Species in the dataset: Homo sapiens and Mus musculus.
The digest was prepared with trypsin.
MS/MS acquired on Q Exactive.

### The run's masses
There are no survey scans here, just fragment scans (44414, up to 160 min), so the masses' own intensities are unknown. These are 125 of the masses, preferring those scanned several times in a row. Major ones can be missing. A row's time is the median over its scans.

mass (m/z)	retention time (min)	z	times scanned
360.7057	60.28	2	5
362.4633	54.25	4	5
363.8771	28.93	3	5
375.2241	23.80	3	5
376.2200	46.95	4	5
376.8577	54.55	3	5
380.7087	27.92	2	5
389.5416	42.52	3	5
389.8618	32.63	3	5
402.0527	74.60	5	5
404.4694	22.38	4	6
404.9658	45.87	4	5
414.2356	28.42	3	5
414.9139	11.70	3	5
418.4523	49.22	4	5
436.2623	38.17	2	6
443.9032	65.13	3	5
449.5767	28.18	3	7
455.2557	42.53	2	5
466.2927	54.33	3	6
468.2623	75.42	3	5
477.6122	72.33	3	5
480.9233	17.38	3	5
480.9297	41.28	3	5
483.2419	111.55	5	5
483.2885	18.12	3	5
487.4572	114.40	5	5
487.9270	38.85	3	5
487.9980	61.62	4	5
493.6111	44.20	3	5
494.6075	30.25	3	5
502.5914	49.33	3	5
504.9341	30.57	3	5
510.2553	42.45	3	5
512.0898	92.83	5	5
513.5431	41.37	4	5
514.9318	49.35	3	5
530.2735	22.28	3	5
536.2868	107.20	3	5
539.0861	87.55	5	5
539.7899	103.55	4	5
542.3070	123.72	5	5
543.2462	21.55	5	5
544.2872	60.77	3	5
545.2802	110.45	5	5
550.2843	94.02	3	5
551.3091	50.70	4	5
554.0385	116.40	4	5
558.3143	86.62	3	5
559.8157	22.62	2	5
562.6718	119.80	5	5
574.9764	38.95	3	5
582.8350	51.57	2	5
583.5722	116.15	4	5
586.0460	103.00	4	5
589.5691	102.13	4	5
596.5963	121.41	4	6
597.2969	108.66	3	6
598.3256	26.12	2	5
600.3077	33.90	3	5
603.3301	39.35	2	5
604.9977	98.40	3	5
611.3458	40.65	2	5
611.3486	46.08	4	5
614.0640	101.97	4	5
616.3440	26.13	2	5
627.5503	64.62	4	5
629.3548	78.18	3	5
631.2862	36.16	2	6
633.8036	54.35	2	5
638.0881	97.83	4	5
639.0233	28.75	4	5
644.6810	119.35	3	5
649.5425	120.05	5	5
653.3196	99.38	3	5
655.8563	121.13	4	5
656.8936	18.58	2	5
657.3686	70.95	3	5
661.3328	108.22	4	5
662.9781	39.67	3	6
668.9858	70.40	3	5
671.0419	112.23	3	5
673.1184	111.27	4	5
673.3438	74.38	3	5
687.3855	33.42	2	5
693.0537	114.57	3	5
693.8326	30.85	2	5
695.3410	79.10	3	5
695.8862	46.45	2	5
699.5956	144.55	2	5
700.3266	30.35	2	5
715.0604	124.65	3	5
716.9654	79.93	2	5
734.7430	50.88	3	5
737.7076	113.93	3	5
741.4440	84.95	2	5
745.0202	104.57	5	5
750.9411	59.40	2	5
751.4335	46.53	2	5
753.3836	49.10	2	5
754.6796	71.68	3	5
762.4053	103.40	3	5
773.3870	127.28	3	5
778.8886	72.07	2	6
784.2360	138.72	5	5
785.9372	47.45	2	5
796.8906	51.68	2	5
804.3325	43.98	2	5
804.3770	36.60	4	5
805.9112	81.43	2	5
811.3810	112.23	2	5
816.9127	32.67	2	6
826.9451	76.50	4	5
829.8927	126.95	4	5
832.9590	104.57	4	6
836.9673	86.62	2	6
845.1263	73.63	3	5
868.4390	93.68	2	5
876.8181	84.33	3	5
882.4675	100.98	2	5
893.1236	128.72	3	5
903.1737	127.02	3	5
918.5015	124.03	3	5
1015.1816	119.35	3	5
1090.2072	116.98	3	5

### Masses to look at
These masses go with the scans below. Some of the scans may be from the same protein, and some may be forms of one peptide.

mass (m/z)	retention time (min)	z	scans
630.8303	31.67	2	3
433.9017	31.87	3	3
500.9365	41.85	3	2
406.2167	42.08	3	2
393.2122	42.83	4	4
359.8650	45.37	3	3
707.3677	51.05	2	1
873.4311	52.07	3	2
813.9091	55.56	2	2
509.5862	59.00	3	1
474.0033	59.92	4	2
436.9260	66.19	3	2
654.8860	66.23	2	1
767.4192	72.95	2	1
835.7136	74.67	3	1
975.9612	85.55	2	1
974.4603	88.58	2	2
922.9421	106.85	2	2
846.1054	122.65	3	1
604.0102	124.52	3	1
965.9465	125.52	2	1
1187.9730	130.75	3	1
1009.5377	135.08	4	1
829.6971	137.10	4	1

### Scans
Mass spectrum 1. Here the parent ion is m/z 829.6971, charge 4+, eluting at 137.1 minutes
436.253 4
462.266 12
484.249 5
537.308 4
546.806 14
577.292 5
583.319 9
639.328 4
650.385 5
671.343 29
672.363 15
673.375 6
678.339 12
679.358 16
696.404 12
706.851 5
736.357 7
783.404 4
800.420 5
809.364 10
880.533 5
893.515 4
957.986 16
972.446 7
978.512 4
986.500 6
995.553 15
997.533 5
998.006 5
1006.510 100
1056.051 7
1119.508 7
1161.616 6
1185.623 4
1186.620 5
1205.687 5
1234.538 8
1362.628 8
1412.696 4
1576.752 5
Call: LVNQQLLADPLVPPQLTIKDFYMTDSISR
P(correct): 0.99
Marked peaks:
  1006.510 y17²⁺
  671.343 y17³⁺
  957.986 y16²⁺
  995.553 b9
  696.404 b6
  678.339 y6
  462.266 y4
  583.319 b5
  1362.628 y11
  1234.538 y10
  1119.508 y9
  972.446 y8
  1056.051 y18²⁺
  1576.752 y13
  880.533 b8
  650.385 internal PPQLTI
  998.006 y17-NH3²⁺
  1205.687 b11
  484.249 internal NQQL
  577.292 y5
  436.253 internal PPQL
  978.512 b9-NH3

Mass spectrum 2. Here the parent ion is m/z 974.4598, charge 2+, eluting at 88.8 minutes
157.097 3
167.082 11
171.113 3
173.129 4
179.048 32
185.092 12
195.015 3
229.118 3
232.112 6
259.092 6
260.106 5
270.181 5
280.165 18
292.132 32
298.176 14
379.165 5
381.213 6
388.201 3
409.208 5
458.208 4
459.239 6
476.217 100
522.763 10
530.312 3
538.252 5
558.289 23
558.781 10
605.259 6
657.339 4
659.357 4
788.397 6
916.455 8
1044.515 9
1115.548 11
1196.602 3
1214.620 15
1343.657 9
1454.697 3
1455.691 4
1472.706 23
Call: C[Carbamidomethyl]VKAVTEGAQAVEEPSIC[Carbamidomethyl]
P(correct): 0.99
Marked peaks:
  476.217 y4
  292.132 y2
  179.048 y1
  1472.706 b14
  280.165 internal PSI-H2O
  1214.620 b12
  298.176 internal PSI
  185.092 internal PS
  1115.548 b11
  167.082 internal PS-H2O
  522.763 b10²⁺
  1044.515 b10
  1343.657 b13
  916.455 b9
  232.112 a2
  788.397 b7
  459.239 b4
  259.092 internal EE
  605.259 y5
  260.106 b2
  379.165 y3
  659.357 b6
  458.208 y4-H2O
  1455.691 b14-H2O isotope
  388.201 b3
  171.113 internal AV
  229.118 internal VE
  1454.697 b14-H2O
  1196.602 b12-H2O
  157.097 internal PS-CO

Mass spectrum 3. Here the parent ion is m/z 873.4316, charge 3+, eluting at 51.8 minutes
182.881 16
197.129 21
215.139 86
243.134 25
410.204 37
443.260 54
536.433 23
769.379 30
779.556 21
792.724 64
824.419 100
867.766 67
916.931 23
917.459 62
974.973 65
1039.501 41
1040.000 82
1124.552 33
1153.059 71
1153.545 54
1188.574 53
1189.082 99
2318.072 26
Call: ELAGGLEDGEPQQKRAHTEEPQAK
P(correct): 0.90
Marked peaks:
  824.419 y14²⁺
  1189.082 y22²⁺ isotope
  215.139 a2
  1040.000 y18²⁺ isotope
  1153.059 y21²⁺
  867.766 prec-NH3³⁺
  974.973 y17²⁺
  792.724 y22³⁺
  917.459 y16²⁺
  443.260 y4
  1188.574 y22²⁺
  1039.501 y18²⁺
  410.204 b5-H2O
  1124.552 y20²⁺
  243.134 b2

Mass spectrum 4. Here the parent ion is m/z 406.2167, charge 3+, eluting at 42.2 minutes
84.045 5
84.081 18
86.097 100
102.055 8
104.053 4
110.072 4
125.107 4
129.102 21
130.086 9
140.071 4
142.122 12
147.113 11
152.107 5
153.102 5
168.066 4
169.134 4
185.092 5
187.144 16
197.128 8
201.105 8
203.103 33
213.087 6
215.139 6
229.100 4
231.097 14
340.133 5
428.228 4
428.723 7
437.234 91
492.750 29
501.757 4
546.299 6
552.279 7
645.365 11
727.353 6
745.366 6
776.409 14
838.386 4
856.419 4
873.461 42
Call: LTEPMVRNEK
P(correct): 0.99
Marked peaks:
  86.097 L/I immonium
  437.234 y7²⁺
  873.461 y7
  203.103 internal TE-CO
  492.750 y8-H2O²⁺
  129.102 y1-H2O
  84.081 K-NH3 immonium
  187.144 a2
  231.097 internal TE
  776.409 y6
  147.113 y1
  645.365 y5
  130.086 y1-NH3
  102.055 E immonium
  197.128 b2-H2O
  201.105 internal PM-CO
  428.723 y7-NH3²⁺
  552.279 y9²⁺
  215.139 b2
  213.087 internal TE-H2O
  546.299 y4
  727.353 internal PMVRNE
  84.045 E-H2O immonium
  501.757 y8²⁺
  428.228 y7-H2O²⁺
  229.100 internal PM
  104.053 M immonium

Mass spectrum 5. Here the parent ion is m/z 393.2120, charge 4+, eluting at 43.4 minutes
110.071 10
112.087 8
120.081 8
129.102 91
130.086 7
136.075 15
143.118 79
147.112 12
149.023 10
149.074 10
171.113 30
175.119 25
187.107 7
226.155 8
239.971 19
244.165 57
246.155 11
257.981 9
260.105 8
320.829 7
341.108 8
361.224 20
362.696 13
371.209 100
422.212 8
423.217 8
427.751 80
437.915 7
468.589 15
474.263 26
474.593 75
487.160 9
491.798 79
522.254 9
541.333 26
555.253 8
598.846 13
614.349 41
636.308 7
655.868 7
Call: MQNDVKLPQGQRR
P(correct): 0.99
Marked peaks:
  371.209 y6²⁺
  427.751 y7²⁺
  491.798 y8²⁺
  541.333 y9²⁺
  175.119 y1
  361.224 y9³⁺
  362.696 y6-NH3²⁺
  598.846 y10²⁺
  112.087 R-NH3 immonium
  260.105 b2
  655.868 y11²⁺

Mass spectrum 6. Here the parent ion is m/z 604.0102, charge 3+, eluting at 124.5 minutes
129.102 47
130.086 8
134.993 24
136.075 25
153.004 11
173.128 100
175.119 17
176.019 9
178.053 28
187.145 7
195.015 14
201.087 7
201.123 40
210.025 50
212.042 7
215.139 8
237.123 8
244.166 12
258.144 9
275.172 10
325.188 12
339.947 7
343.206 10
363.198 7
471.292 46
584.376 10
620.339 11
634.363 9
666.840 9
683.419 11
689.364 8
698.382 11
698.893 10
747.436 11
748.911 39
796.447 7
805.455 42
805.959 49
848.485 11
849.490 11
Call: SLLTQLRAEDLNIAPR
P(correct): 0.90
Marked peaks:
  173.128 a2
  805.959 y14²⁺ isotope
  805.455 y14²⁺
  201.123 b2
  748.911 y13²⁺
  175.119 y1
  683.419 y6
  698.382 y12²⁺
  343.206 y3
  634.363 y11²⁺
  796.447 y14-H2O²⁺

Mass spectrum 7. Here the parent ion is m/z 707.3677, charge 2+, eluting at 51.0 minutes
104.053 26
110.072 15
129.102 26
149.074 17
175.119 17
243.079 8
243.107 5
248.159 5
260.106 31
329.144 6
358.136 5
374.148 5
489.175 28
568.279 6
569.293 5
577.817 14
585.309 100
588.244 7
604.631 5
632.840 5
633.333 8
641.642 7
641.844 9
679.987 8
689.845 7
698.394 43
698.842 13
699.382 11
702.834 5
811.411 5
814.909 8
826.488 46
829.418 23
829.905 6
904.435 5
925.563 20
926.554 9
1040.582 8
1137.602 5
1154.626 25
Compared with scan 5, the neutral mass is about 156.10 Da lighter. The peaks in common include that scan's b2 and y1. Shifted by that mass, divided by the ion's charge: scan 5's y11²⁺ to 577.817 (y10²⁺ here).
Call: MQNDVKLPQGQR
P(correct): 0.99
Marked peaks:
  585.309 y5
  826.488 y7
  698.394 y6
  260.106 b2
  489.175 b4
  104.053 M immonium
  1154.626 y10
  829.418 b7
  925.563 y8
  175.119 y1
  577.817 y10²⁺
  641.844 y11²⁺
  633.333 y11-NH3²⁺
  243.079 b2-NH3
  1040.582 y9
  588.244 b5
  568.279 y5-NH3
  329.144 internal NDV
  374.148 b3
  811.411 b7-H2O
  1137.602 y10-NH3
  358.136 internal QND
  243.107 internal QN
  632.840 y11-H2O²⁺

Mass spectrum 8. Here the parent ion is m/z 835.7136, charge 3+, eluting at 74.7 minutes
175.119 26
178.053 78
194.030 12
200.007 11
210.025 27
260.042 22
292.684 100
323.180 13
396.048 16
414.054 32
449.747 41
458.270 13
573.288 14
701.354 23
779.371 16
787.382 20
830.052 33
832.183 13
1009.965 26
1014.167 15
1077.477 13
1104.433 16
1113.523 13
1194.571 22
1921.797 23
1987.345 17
Call: SSRLEEDDGDVAMSDAQDGPRVR
P(correct): 0.90
Marked peaks:
  292.684 y5²⁺
  449.747 y8²⁺
  830.052 prec-NH3³⁺
  175.119 y1
  1921.797 b18
  701.354 y13²⁺
  787.382 y15²⁺
  1104.433 b10
  573.288 b5

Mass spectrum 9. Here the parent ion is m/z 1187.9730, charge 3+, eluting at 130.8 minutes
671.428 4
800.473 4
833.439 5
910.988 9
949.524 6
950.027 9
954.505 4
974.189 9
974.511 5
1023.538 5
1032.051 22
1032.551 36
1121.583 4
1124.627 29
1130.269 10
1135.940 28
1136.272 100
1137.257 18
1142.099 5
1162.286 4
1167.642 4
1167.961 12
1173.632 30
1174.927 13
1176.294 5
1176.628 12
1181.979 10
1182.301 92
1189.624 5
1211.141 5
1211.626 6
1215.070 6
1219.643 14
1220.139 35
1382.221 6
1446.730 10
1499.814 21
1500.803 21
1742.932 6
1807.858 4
Call: VLTLSERPLDFLDLERPPTTPQNEEIRAVGR
P(correct): 0.60
Marked peaks:
  1182.301 prec-NH3³⁺
  1032.551 y18²⁺ isotope
  1220.139 y21²⁺ isotope
  1124.627 b10
  1032.051 y18²⁺
  1499.814 b13
  1219.643 y21²⁺
  950.027 b16²⁺ isotope
  910.988 y16²⁺
  949.524 b16²⁺
  1382.221 y24²⁺
  1023.538 y18-NH3²⁺
  671.428 y6
  800.473 y7

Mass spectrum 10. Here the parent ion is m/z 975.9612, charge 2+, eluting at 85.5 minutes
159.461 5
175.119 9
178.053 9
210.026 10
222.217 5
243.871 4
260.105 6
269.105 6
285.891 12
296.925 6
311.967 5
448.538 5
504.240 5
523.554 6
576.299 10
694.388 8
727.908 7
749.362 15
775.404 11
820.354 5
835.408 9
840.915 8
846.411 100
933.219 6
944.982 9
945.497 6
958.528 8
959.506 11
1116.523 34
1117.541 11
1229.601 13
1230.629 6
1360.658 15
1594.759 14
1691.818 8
Call: VC[Carbamidomethyl]PPHMLPEDGANLSSAR
P(correct): 0.90
Marked peaks:
  846.411 y16²⁺
  1116.523 y11
  749.362 y14²⁺
  1360.658 y13
  1594.759 y15
  1229.601 y12
  775.404 y8
  576.299 internal PPHML
  175.119 y1
  835.408 b7
  1691.818 y16
  269.105 internal HM
  260.105 b2

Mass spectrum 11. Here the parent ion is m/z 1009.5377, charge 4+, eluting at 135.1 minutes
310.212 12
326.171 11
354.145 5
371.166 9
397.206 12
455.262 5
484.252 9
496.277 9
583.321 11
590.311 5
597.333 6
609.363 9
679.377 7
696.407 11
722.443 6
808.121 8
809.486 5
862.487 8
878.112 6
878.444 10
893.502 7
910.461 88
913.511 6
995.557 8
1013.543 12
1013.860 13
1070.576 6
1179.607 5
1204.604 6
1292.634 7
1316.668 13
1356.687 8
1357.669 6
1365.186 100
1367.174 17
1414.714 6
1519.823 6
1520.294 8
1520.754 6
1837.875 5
Call: LVNQQLLADPLVPPQLTIKDFYMTDSISRASQTMAK via the M+2 peak
P(correct): 0.90
Marked peaks:
  1365.186 y24²⁺
  910.461 y24³⁺
  1316.668 y23²⁺
  397.206 internal LADP
  1013.543 y27³⁺
  310.212 internal PLV
  326.171 internal DPL
  583.321 b5
  696.407 b6
  878.444 y23³⁺ isotope
  371.166 internal NQQ
  484.252 internal NQQL
  1356.687 y24-NH3²⁺
  995.557 b9
  679.377 b6-NH3
  1414.714 y25²⁺
  878.112 y23³⁺
  455.262 b4
  1179.607 y11
  809.486 b7
  590.311 y11²⁺

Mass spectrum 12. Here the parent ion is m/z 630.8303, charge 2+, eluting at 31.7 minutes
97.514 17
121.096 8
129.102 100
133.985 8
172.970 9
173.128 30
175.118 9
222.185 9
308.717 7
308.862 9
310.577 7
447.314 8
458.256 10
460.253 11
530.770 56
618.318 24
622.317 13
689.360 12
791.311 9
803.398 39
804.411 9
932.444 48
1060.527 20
Call: SIKENASAGVER
P(correct): 0.99
Marked peaks:
  530.770 y10²⁺
  932.444 y9
  803.398 y8
  173.128 a2
  618.318 y6
  1060.527 y10
  622.317 prec-NH3²⁺
  689.360 y7
  460.253 y4
  458.256 b4
  175.118 y1

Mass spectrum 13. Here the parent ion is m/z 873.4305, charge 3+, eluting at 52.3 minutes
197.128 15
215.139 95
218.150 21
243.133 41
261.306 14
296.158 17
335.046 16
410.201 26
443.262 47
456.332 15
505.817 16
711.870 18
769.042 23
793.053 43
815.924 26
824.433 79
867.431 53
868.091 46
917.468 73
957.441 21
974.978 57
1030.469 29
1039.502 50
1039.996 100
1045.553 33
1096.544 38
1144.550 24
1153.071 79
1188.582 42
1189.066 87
The same precursor as scan 3. Shared peaks include that scan's b2, y4, y14²⁺, y16²⁺, y17²⁺, y18²⁺, y21²⁺ and y22²⁺.
Call: ELAGGLEDGEPQQKRAHTEEPQAK
P(correct): 0.90
Marked peaks:
  1039.996 y18²⁺ isotope
  215.139 a2
  1153.071 y21²⁺
  824.433 y14²⁺
  917.468 y16²⁺
  974.978 y17²⁺
  867.431 prec-H2O³⁺
  1039.502 y18²⁺
  443.262 y4
  1188.582 y22²⁺
  243.133 b2
  410.201 b5-H2O
  815.924 y14-NH3²⁺
  1144.550 y21-NH3²⁺
  769.042 y21³⁺
  218.150 y2
  711.870 y12²⁺
  296.158 b3-H2O

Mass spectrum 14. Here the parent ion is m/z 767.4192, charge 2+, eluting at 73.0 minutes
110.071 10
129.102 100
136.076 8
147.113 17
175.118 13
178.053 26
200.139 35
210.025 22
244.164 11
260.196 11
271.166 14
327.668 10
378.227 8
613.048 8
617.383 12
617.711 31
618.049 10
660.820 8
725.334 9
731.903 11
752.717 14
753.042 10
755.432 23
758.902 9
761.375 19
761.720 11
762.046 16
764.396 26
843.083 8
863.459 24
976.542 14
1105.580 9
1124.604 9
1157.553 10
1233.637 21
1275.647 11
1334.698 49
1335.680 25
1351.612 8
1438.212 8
Call: AKTGAELVTC[Carbamidomethyl]GSVLK
P(correct): 0.99
Marked peaks:
  129.102 y1-H2O
  1334.698 y13
  200.139 b2
  764.396 y7
  863.459 y8
  1233.637 y12
  147.113 y1
  976.542 y9
  731.903 y14²⁺
  260.196 y2
  1157.553 b12-H2O
  1105.580 y10
  758.902 prec-NH3²⁺

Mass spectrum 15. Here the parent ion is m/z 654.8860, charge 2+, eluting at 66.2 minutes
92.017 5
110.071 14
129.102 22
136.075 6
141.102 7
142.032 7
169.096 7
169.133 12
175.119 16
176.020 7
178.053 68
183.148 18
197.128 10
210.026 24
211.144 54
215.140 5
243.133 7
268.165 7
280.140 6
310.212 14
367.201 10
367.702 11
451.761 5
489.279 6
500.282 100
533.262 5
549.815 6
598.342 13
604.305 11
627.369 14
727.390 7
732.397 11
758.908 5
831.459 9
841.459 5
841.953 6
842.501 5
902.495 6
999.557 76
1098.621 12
Call: LPVPAVKDTVNR
P(correct): 0.99
Marked peaks:
  500.282 y9²⁺
  999.557 y9
  211.144 b2
  183.148 a2
  175.119 y1
  310.212 b3
  598.342 y11²⁺
  169.133 internal PV-CO
  1098.621 y10
  732.397 y6
  604.305 y5
  197.128 internal PV
  831.459 y7
  141.102 internal PA-CO
  268.165 internal VPA
  169.096 internal PA
  902.495 y8
  549.815 y10²⁺
  489.279 y4
  451.761 y8²⁺

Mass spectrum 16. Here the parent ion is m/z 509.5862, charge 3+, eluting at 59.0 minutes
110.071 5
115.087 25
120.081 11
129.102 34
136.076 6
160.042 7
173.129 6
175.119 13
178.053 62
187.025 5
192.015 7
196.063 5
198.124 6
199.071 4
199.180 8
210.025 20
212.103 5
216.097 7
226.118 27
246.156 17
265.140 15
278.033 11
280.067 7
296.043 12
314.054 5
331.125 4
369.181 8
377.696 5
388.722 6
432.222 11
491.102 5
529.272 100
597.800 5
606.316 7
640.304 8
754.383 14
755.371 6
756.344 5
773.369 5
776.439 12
Call: ILDNTSEPQPGEAR
P(correct): 0.90
Marked peaks:
  529.272 y5
  226.118 internal PQ
  246.156 y2
  265.140 y5²⁺
  754.383 y7
  175.119 y1
  432.222 y4
  199.180 a2
  369.181 y7-NH3²⁺
  640.304 y6-NH3
  216.097 internal NT
  198.124 internal PQ-CO
  377.696 y7²⁺
  773.369 b7
  756.344 b7-NH3
  331.125 internal DNT

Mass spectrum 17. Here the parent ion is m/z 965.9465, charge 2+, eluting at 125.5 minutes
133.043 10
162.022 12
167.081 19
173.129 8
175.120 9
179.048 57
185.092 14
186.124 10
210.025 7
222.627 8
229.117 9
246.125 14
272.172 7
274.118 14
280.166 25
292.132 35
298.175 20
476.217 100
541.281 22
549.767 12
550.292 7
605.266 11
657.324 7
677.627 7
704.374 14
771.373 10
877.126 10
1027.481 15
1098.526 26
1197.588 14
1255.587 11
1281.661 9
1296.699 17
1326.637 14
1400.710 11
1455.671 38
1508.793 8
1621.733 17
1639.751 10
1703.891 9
Compared with scan 2, this peptide measures about 17.03 Da lighter. The peaks in common include that scan's y1, y2, y4 and y5. Moved by the same mass: scan 2's b7 to 771.373, b10 to 1027.481, b11 to 1098.526, b12 to 1197.588, b13 to 1326.637.
Call: C[Pyro-carbamidomethyl]VKAVTEGAQAVEEPSIC[Carbamidomethyl]
P(correct): 0.70
Marked peaks:
  476.217 y4
  179.048 y1
  1455.671 b14
  292.132 y2
  1098.526 b11
  280.166 internal PSI-H2O
  541.281 b5
  298.175 internal PSI
  167.081 internal PS-H2O
  1621.733 b16-H2O
  1027.481 b10
  185.092 internal PS
  1326.637 b13
  1197.588 b12
  549.767 b11²⁺
  605.266 y5
  771.373 b7
  133.043 C(cam) immonium
  1639.751 b16
  229.117 internal VE

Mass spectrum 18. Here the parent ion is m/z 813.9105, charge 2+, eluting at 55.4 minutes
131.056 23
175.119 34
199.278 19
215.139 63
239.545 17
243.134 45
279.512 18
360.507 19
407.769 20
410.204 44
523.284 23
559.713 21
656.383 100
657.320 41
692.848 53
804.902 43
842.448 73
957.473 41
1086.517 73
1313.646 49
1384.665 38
Relative to scan 3, this peptide measures about 991.47 Da lighter. Recurring here: scan 3's b2. Moved by the same mass, divided by the ion's charge: scan 3's y21²⁺ to 657.320 (y12²⁺ here), y22²⁺ to 692.848 (y13²⁺ here).
Call: ELAGGLEDGEPQQKR
P(correct): 0.99
Marked peaks:
  656.383 y5
  842.448 y7
  1086.517 y9
  215.139 a2
  692.848 y13²⁺
  1313.646 y12
  243.134 b2
  410.204 b5-H2O
  804.902 prec-H2O²⁺
  957.473 y8
  657.320 y12²⁺
  175.119 y1
  523.284 b6-H2O

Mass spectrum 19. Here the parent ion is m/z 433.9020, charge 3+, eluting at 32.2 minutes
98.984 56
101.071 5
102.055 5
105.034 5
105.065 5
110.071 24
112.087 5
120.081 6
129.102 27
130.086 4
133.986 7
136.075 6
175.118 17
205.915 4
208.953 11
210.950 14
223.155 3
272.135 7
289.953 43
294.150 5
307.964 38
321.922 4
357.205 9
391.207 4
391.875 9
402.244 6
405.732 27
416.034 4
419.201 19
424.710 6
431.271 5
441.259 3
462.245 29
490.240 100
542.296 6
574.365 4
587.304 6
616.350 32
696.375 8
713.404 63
Call: RDFAPPGQQKR
P(correct): 0.99
Marked peaks:
  490.240 b4
  713.404 y6
  616.350 y5
  462.245 a4
  405.732 y7²⁺
  419.201 b3
  175.118 y1
  357.205 y6²⁺
  696.375 y6-NH3
  272.135 b2
  120.081 F immonium
  431.271 y3
  101.071 Q immonium
  294.150 b5²⁺
  112.087 R-NH3 immonium
  391.207 a3

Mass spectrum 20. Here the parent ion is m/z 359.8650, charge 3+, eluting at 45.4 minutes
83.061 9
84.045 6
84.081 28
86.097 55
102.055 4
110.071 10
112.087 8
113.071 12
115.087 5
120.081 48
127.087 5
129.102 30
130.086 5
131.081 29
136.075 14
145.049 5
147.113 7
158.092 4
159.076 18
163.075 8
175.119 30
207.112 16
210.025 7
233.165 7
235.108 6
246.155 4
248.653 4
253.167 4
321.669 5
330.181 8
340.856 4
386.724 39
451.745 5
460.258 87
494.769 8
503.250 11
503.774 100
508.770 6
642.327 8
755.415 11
Call: ASFLRAQER
P(correct): 0.99
Marked peaks:
  503.774 y8²⁺
  460.258 y7²⁺
  86.097 L/I immonium
  120.081 F immonium
  386.724 y6²⁺
  175.119 y1
  131.081 a2
  159.076 b2
  207.112 internal SF-CO
  755.415 y6-NH3
  642.327 y5-NH3
  494.769 y8-H2O²⁺
  330.181 y5²⁺
  112.087 R-NH3 immonium
  84.045 E-H2O immonium
  235.108 internal SF
  321.669 y5-NH3²⁺
  451.745 y7-NH3²⁺
  158.092 y1-NH3
  102.055 E immonium

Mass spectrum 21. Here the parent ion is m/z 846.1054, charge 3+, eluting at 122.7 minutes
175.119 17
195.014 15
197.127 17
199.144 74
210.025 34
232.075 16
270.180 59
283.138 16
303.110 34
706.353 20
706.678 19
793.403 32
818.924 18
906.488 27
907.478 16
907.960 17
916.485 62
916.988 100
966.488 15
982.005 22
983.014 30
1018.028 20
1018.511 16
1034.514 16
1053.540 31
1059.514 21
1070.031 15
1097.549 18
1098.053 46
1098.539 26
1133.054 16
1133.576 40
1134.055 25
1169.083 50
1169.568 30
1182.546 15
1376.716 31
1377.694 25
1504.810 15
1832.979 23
Call: VVAAC[Carbamidomethyl]AMPVMKGWNILTNSEKSK via the M+2 peak
P(correct): 0.90
Marked peaks:
  916.988 y16²⁺ isotope
  199.144 b2
  916.485 y16²⁺
  270.180 b3
  1098.053 y19²⁺ isotope
  303.110 internal AAC[Carbamidomethyl]
  793.403 y7
  1376.716 y12
  906.488 y8
  982.005 y17²⁺
  1097.549 y19²⁺
  907.960 y16-NH3²⁺
  1133.054 y20²⁺
  907.478 y16-H2O²⁺
  1504.810 y13

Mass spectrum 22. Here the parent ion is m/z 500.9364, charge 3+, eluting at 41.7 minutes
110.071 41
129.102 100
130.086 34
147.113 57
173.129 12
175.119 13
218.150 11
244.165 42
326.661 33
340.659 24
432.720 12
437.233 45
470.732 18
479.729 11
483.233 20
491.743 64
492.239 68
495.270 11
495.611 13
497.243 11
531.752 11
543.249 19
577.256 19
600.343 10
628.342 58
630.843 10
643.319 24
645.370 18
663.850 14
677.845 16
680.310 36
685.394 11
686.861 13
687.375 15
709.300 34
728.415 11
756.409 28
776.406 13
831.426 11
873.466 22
Relative to scan 4, this peptide measures about 284.16 Da heavier. The peaks in common include scan 4's y1, y5, y6, y7 and y7²⁺.
Call: QRLTEPMVRNEK
P(correct): 0.90
Marked peaks:
  129.102 y1-H2O
  628.342 b5
  147.113 y1
  437.233 y7²⁺
  130.086 y1-NH3
  873.466 y7
  645.370 y5
  677.845 b11²⁺
  686.861 y11²⁺
  776.406 y6
  495.270 prec-NH3³⁺
  600.343 a5

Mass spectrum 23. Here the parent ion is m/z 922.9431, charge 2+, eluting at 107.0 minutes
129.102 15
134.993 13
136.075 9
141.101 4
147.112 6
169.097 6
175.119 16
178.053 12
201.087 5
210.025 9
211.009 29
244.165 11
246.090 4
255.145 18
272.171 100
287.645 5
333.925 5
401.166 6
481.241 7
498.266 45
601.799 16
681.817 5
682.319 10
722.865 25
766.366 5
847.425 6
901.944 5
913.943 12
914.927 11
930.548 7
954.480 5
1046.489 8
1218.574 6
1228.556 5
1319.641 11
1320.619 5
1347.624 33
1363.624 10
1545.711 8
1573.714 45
Call: [Acetyl]-AATDLERFSNAEPEPR
P(correct): 0.90
Marked peaks:
  272.171 y2
  1573.714 b14
  498.266 y4
  1347.624 b12
  722.865 y12²⁺
  255.145 y2-NH3
  175.119 y1
  601.799 y10²⁺
  913.943 prec-H2O²⁺
  1046.489 y9
  1545.711 a14
  481.241 y4-NH3
  401.166 b4
  1218.574 b11
  201.087 internal AE

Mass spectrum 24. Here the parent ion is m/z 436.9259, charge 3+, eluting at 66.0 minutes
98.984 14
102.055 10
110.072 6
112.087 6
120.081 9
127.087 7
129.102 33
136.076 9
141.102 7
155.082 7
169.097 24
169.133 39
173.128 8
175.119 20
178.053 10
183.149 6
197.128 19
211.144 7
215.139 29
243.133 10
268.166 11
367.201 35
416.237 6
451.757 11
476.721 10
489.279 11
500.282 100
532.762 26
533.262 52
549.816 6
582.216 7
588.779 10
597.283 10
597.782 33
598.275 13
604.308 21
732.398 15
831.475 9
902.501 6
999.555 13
The same neutral mass as scan 15, in a different charge state and at about the same time. Shared peaks include that scan's y5, y6, y7, y8, y8²⁺, y9, y9²⁺ and y10²⁺.
Call: LPVPAVKDTVNR
P(correct): 0.99
Marked peaks:
  500.282 y9²⁺
  604.308 y5
  175.119 y1
  732.398 y6
  999.555 y9
  489.279 y4
  268.166 internal VPA
  451.757 y8²⁺
  831.475 y7
  211.144 b2
  183.149 a2
  902.501 y8
  416.237 y7²⁺
  549.816 y10²⁺
  112.087 R-NH3 immonium

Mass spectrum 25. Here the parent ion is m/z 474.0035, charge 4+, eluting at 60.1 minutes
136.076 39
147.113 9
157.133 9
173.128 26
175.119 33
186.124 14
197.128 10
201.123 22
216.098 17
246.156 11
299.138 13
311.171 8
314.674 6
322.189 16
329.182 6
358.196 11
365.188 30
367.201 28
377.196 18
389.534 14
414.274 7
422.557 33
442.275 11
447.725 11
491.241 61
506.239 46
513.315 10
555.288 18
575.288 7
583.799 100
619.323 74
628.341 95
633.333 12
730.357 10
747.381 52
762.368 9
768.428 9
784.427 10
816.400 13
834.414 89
Call: TRLAADVGKSGTEREFR
P(correct): 0.99
Marked peaks:
  583.799 y10²⁺
  628.341 b6
  491.241 y8²⁺
  175.119 y1
  422.557 y11³⁺
  555.288 y9²⁺
  322.189 y2
  389.534 y10³⁺
  186.124 b3²⁺
  633.333 y11²⁺
  442.275 b4
  447.725 y7²⁺
  784.427 b8
  513.315 b5
  575.288 y10-NH3²⁺
  314.674 b6²⁺

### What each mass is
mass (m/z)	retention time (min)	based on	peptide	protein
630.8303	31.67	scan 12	SIKENASAGVER	RAB13
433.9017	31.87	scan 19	RDFAPPGQQKR	TMEM109
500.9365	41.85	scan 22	QRLTEPMVRNEK	NDUFS1
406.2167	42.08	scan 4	LTEPMVRNEK	NDUFS1
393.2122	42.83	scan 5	MQNDVKLPQGQRR	SLC25A10
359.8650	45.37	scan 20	ASFLRAQER	RPL5
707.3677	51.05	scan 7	MQNDVKLPQGQR	SLC25A10
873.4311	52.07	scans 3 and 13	ELAGGLEDGEPQQKRAHTEEPQAK	ELAC2
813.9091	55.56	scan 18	ELAGGLEDGEPQQKR	ELAC2
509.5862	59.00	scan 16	ILDNTSEPQPGEAR	CPT1A
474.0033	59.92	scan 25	TRLAADVGKSGTEREFR	SLC25A6
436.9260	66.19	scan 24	LPVPAVKDTVNR	CPT1A
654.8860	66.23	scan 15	LPVPAVKDTVNR	CPT1A
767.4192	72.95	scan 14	AKTGAELVTC[Carbamidomethyl]GSVLK	SDF2L1
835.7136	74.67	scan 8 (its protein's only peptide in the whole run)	SSRLEEDDGDVAMSDAQDGPRVR	NXF1 (rests on one peptide)
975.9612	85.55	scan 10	VC[Carbamidomethyl]PPHMLPEDGANLSSAR	MFF
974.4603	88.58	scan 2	C[Carbamidomethyl]VKAVTEGAQAVEEPSIC[Carbamidomethyl]	NDUFS1
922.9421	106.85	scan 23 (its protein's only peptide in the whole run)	[Acetyl]-AATDLERFSNAEPEPR	SEPTIN8 (rests on one peptide)
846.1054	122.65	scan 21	VVAAC[Carbamidomethyl]AMPVMKGWNILTNSEKSK via the M+2 peak	NDUFS1
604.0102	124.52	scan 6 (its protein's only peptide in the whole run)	SLLTQLRAEDLNIAPR	ADO (rests on one peptide)
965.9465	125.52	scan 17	C[Pyro-carbamidomethyl]VKAVTEGAQAVEEPSIC[Carbamidomethyl] (uncertain)	NDUFS1, if the peptide is right
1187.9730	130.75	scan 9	VLTLSERPLDFLDLERPPTTPQNEEIRAVGR (uncertain)	MFF, if the peptide is right
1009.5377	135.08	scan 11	LVNQQLLADPLVPPQLTIKDFYMTDSISRASQTMAK via the M+2 peak	NDUFS1
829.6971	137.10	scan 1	LVNQQLLADPLVPPQLTIKDFYMTDSISR	NDUFS1

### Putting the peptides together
- Scans 1, 2, 4, 11, 21 and 22: 6 peptides of NADH-ubiquinone oxidoreductase 75 kDa subunit, mitochondrial (NDUFS1, P28331). These scans cover residues 88-110, 300-311 and 674-727 of its 727 residues. Scan 17 may belong here too.
- Scans 3, 13 and 18: 2 peptides of Zinc phosphodiesterase ELAC protein 2 (ELAC2, Q9BQ52). These scans cover residues 798-821 of its 826 residues.
- Scans 5 and 7: 2 peptides of Mitochondrial dicarboxylate carrier (SLC25A10, Q9UBX3). These scans cover residues 127-139 of its 287 residues.
- Scans 15, 16 and 24: 2 peptides of Carnitine O-palmitoyltransferase 1, liver isoform (CPT1A, P50416). These scans cover residues 174-185 and 366-379 of its 773 residues.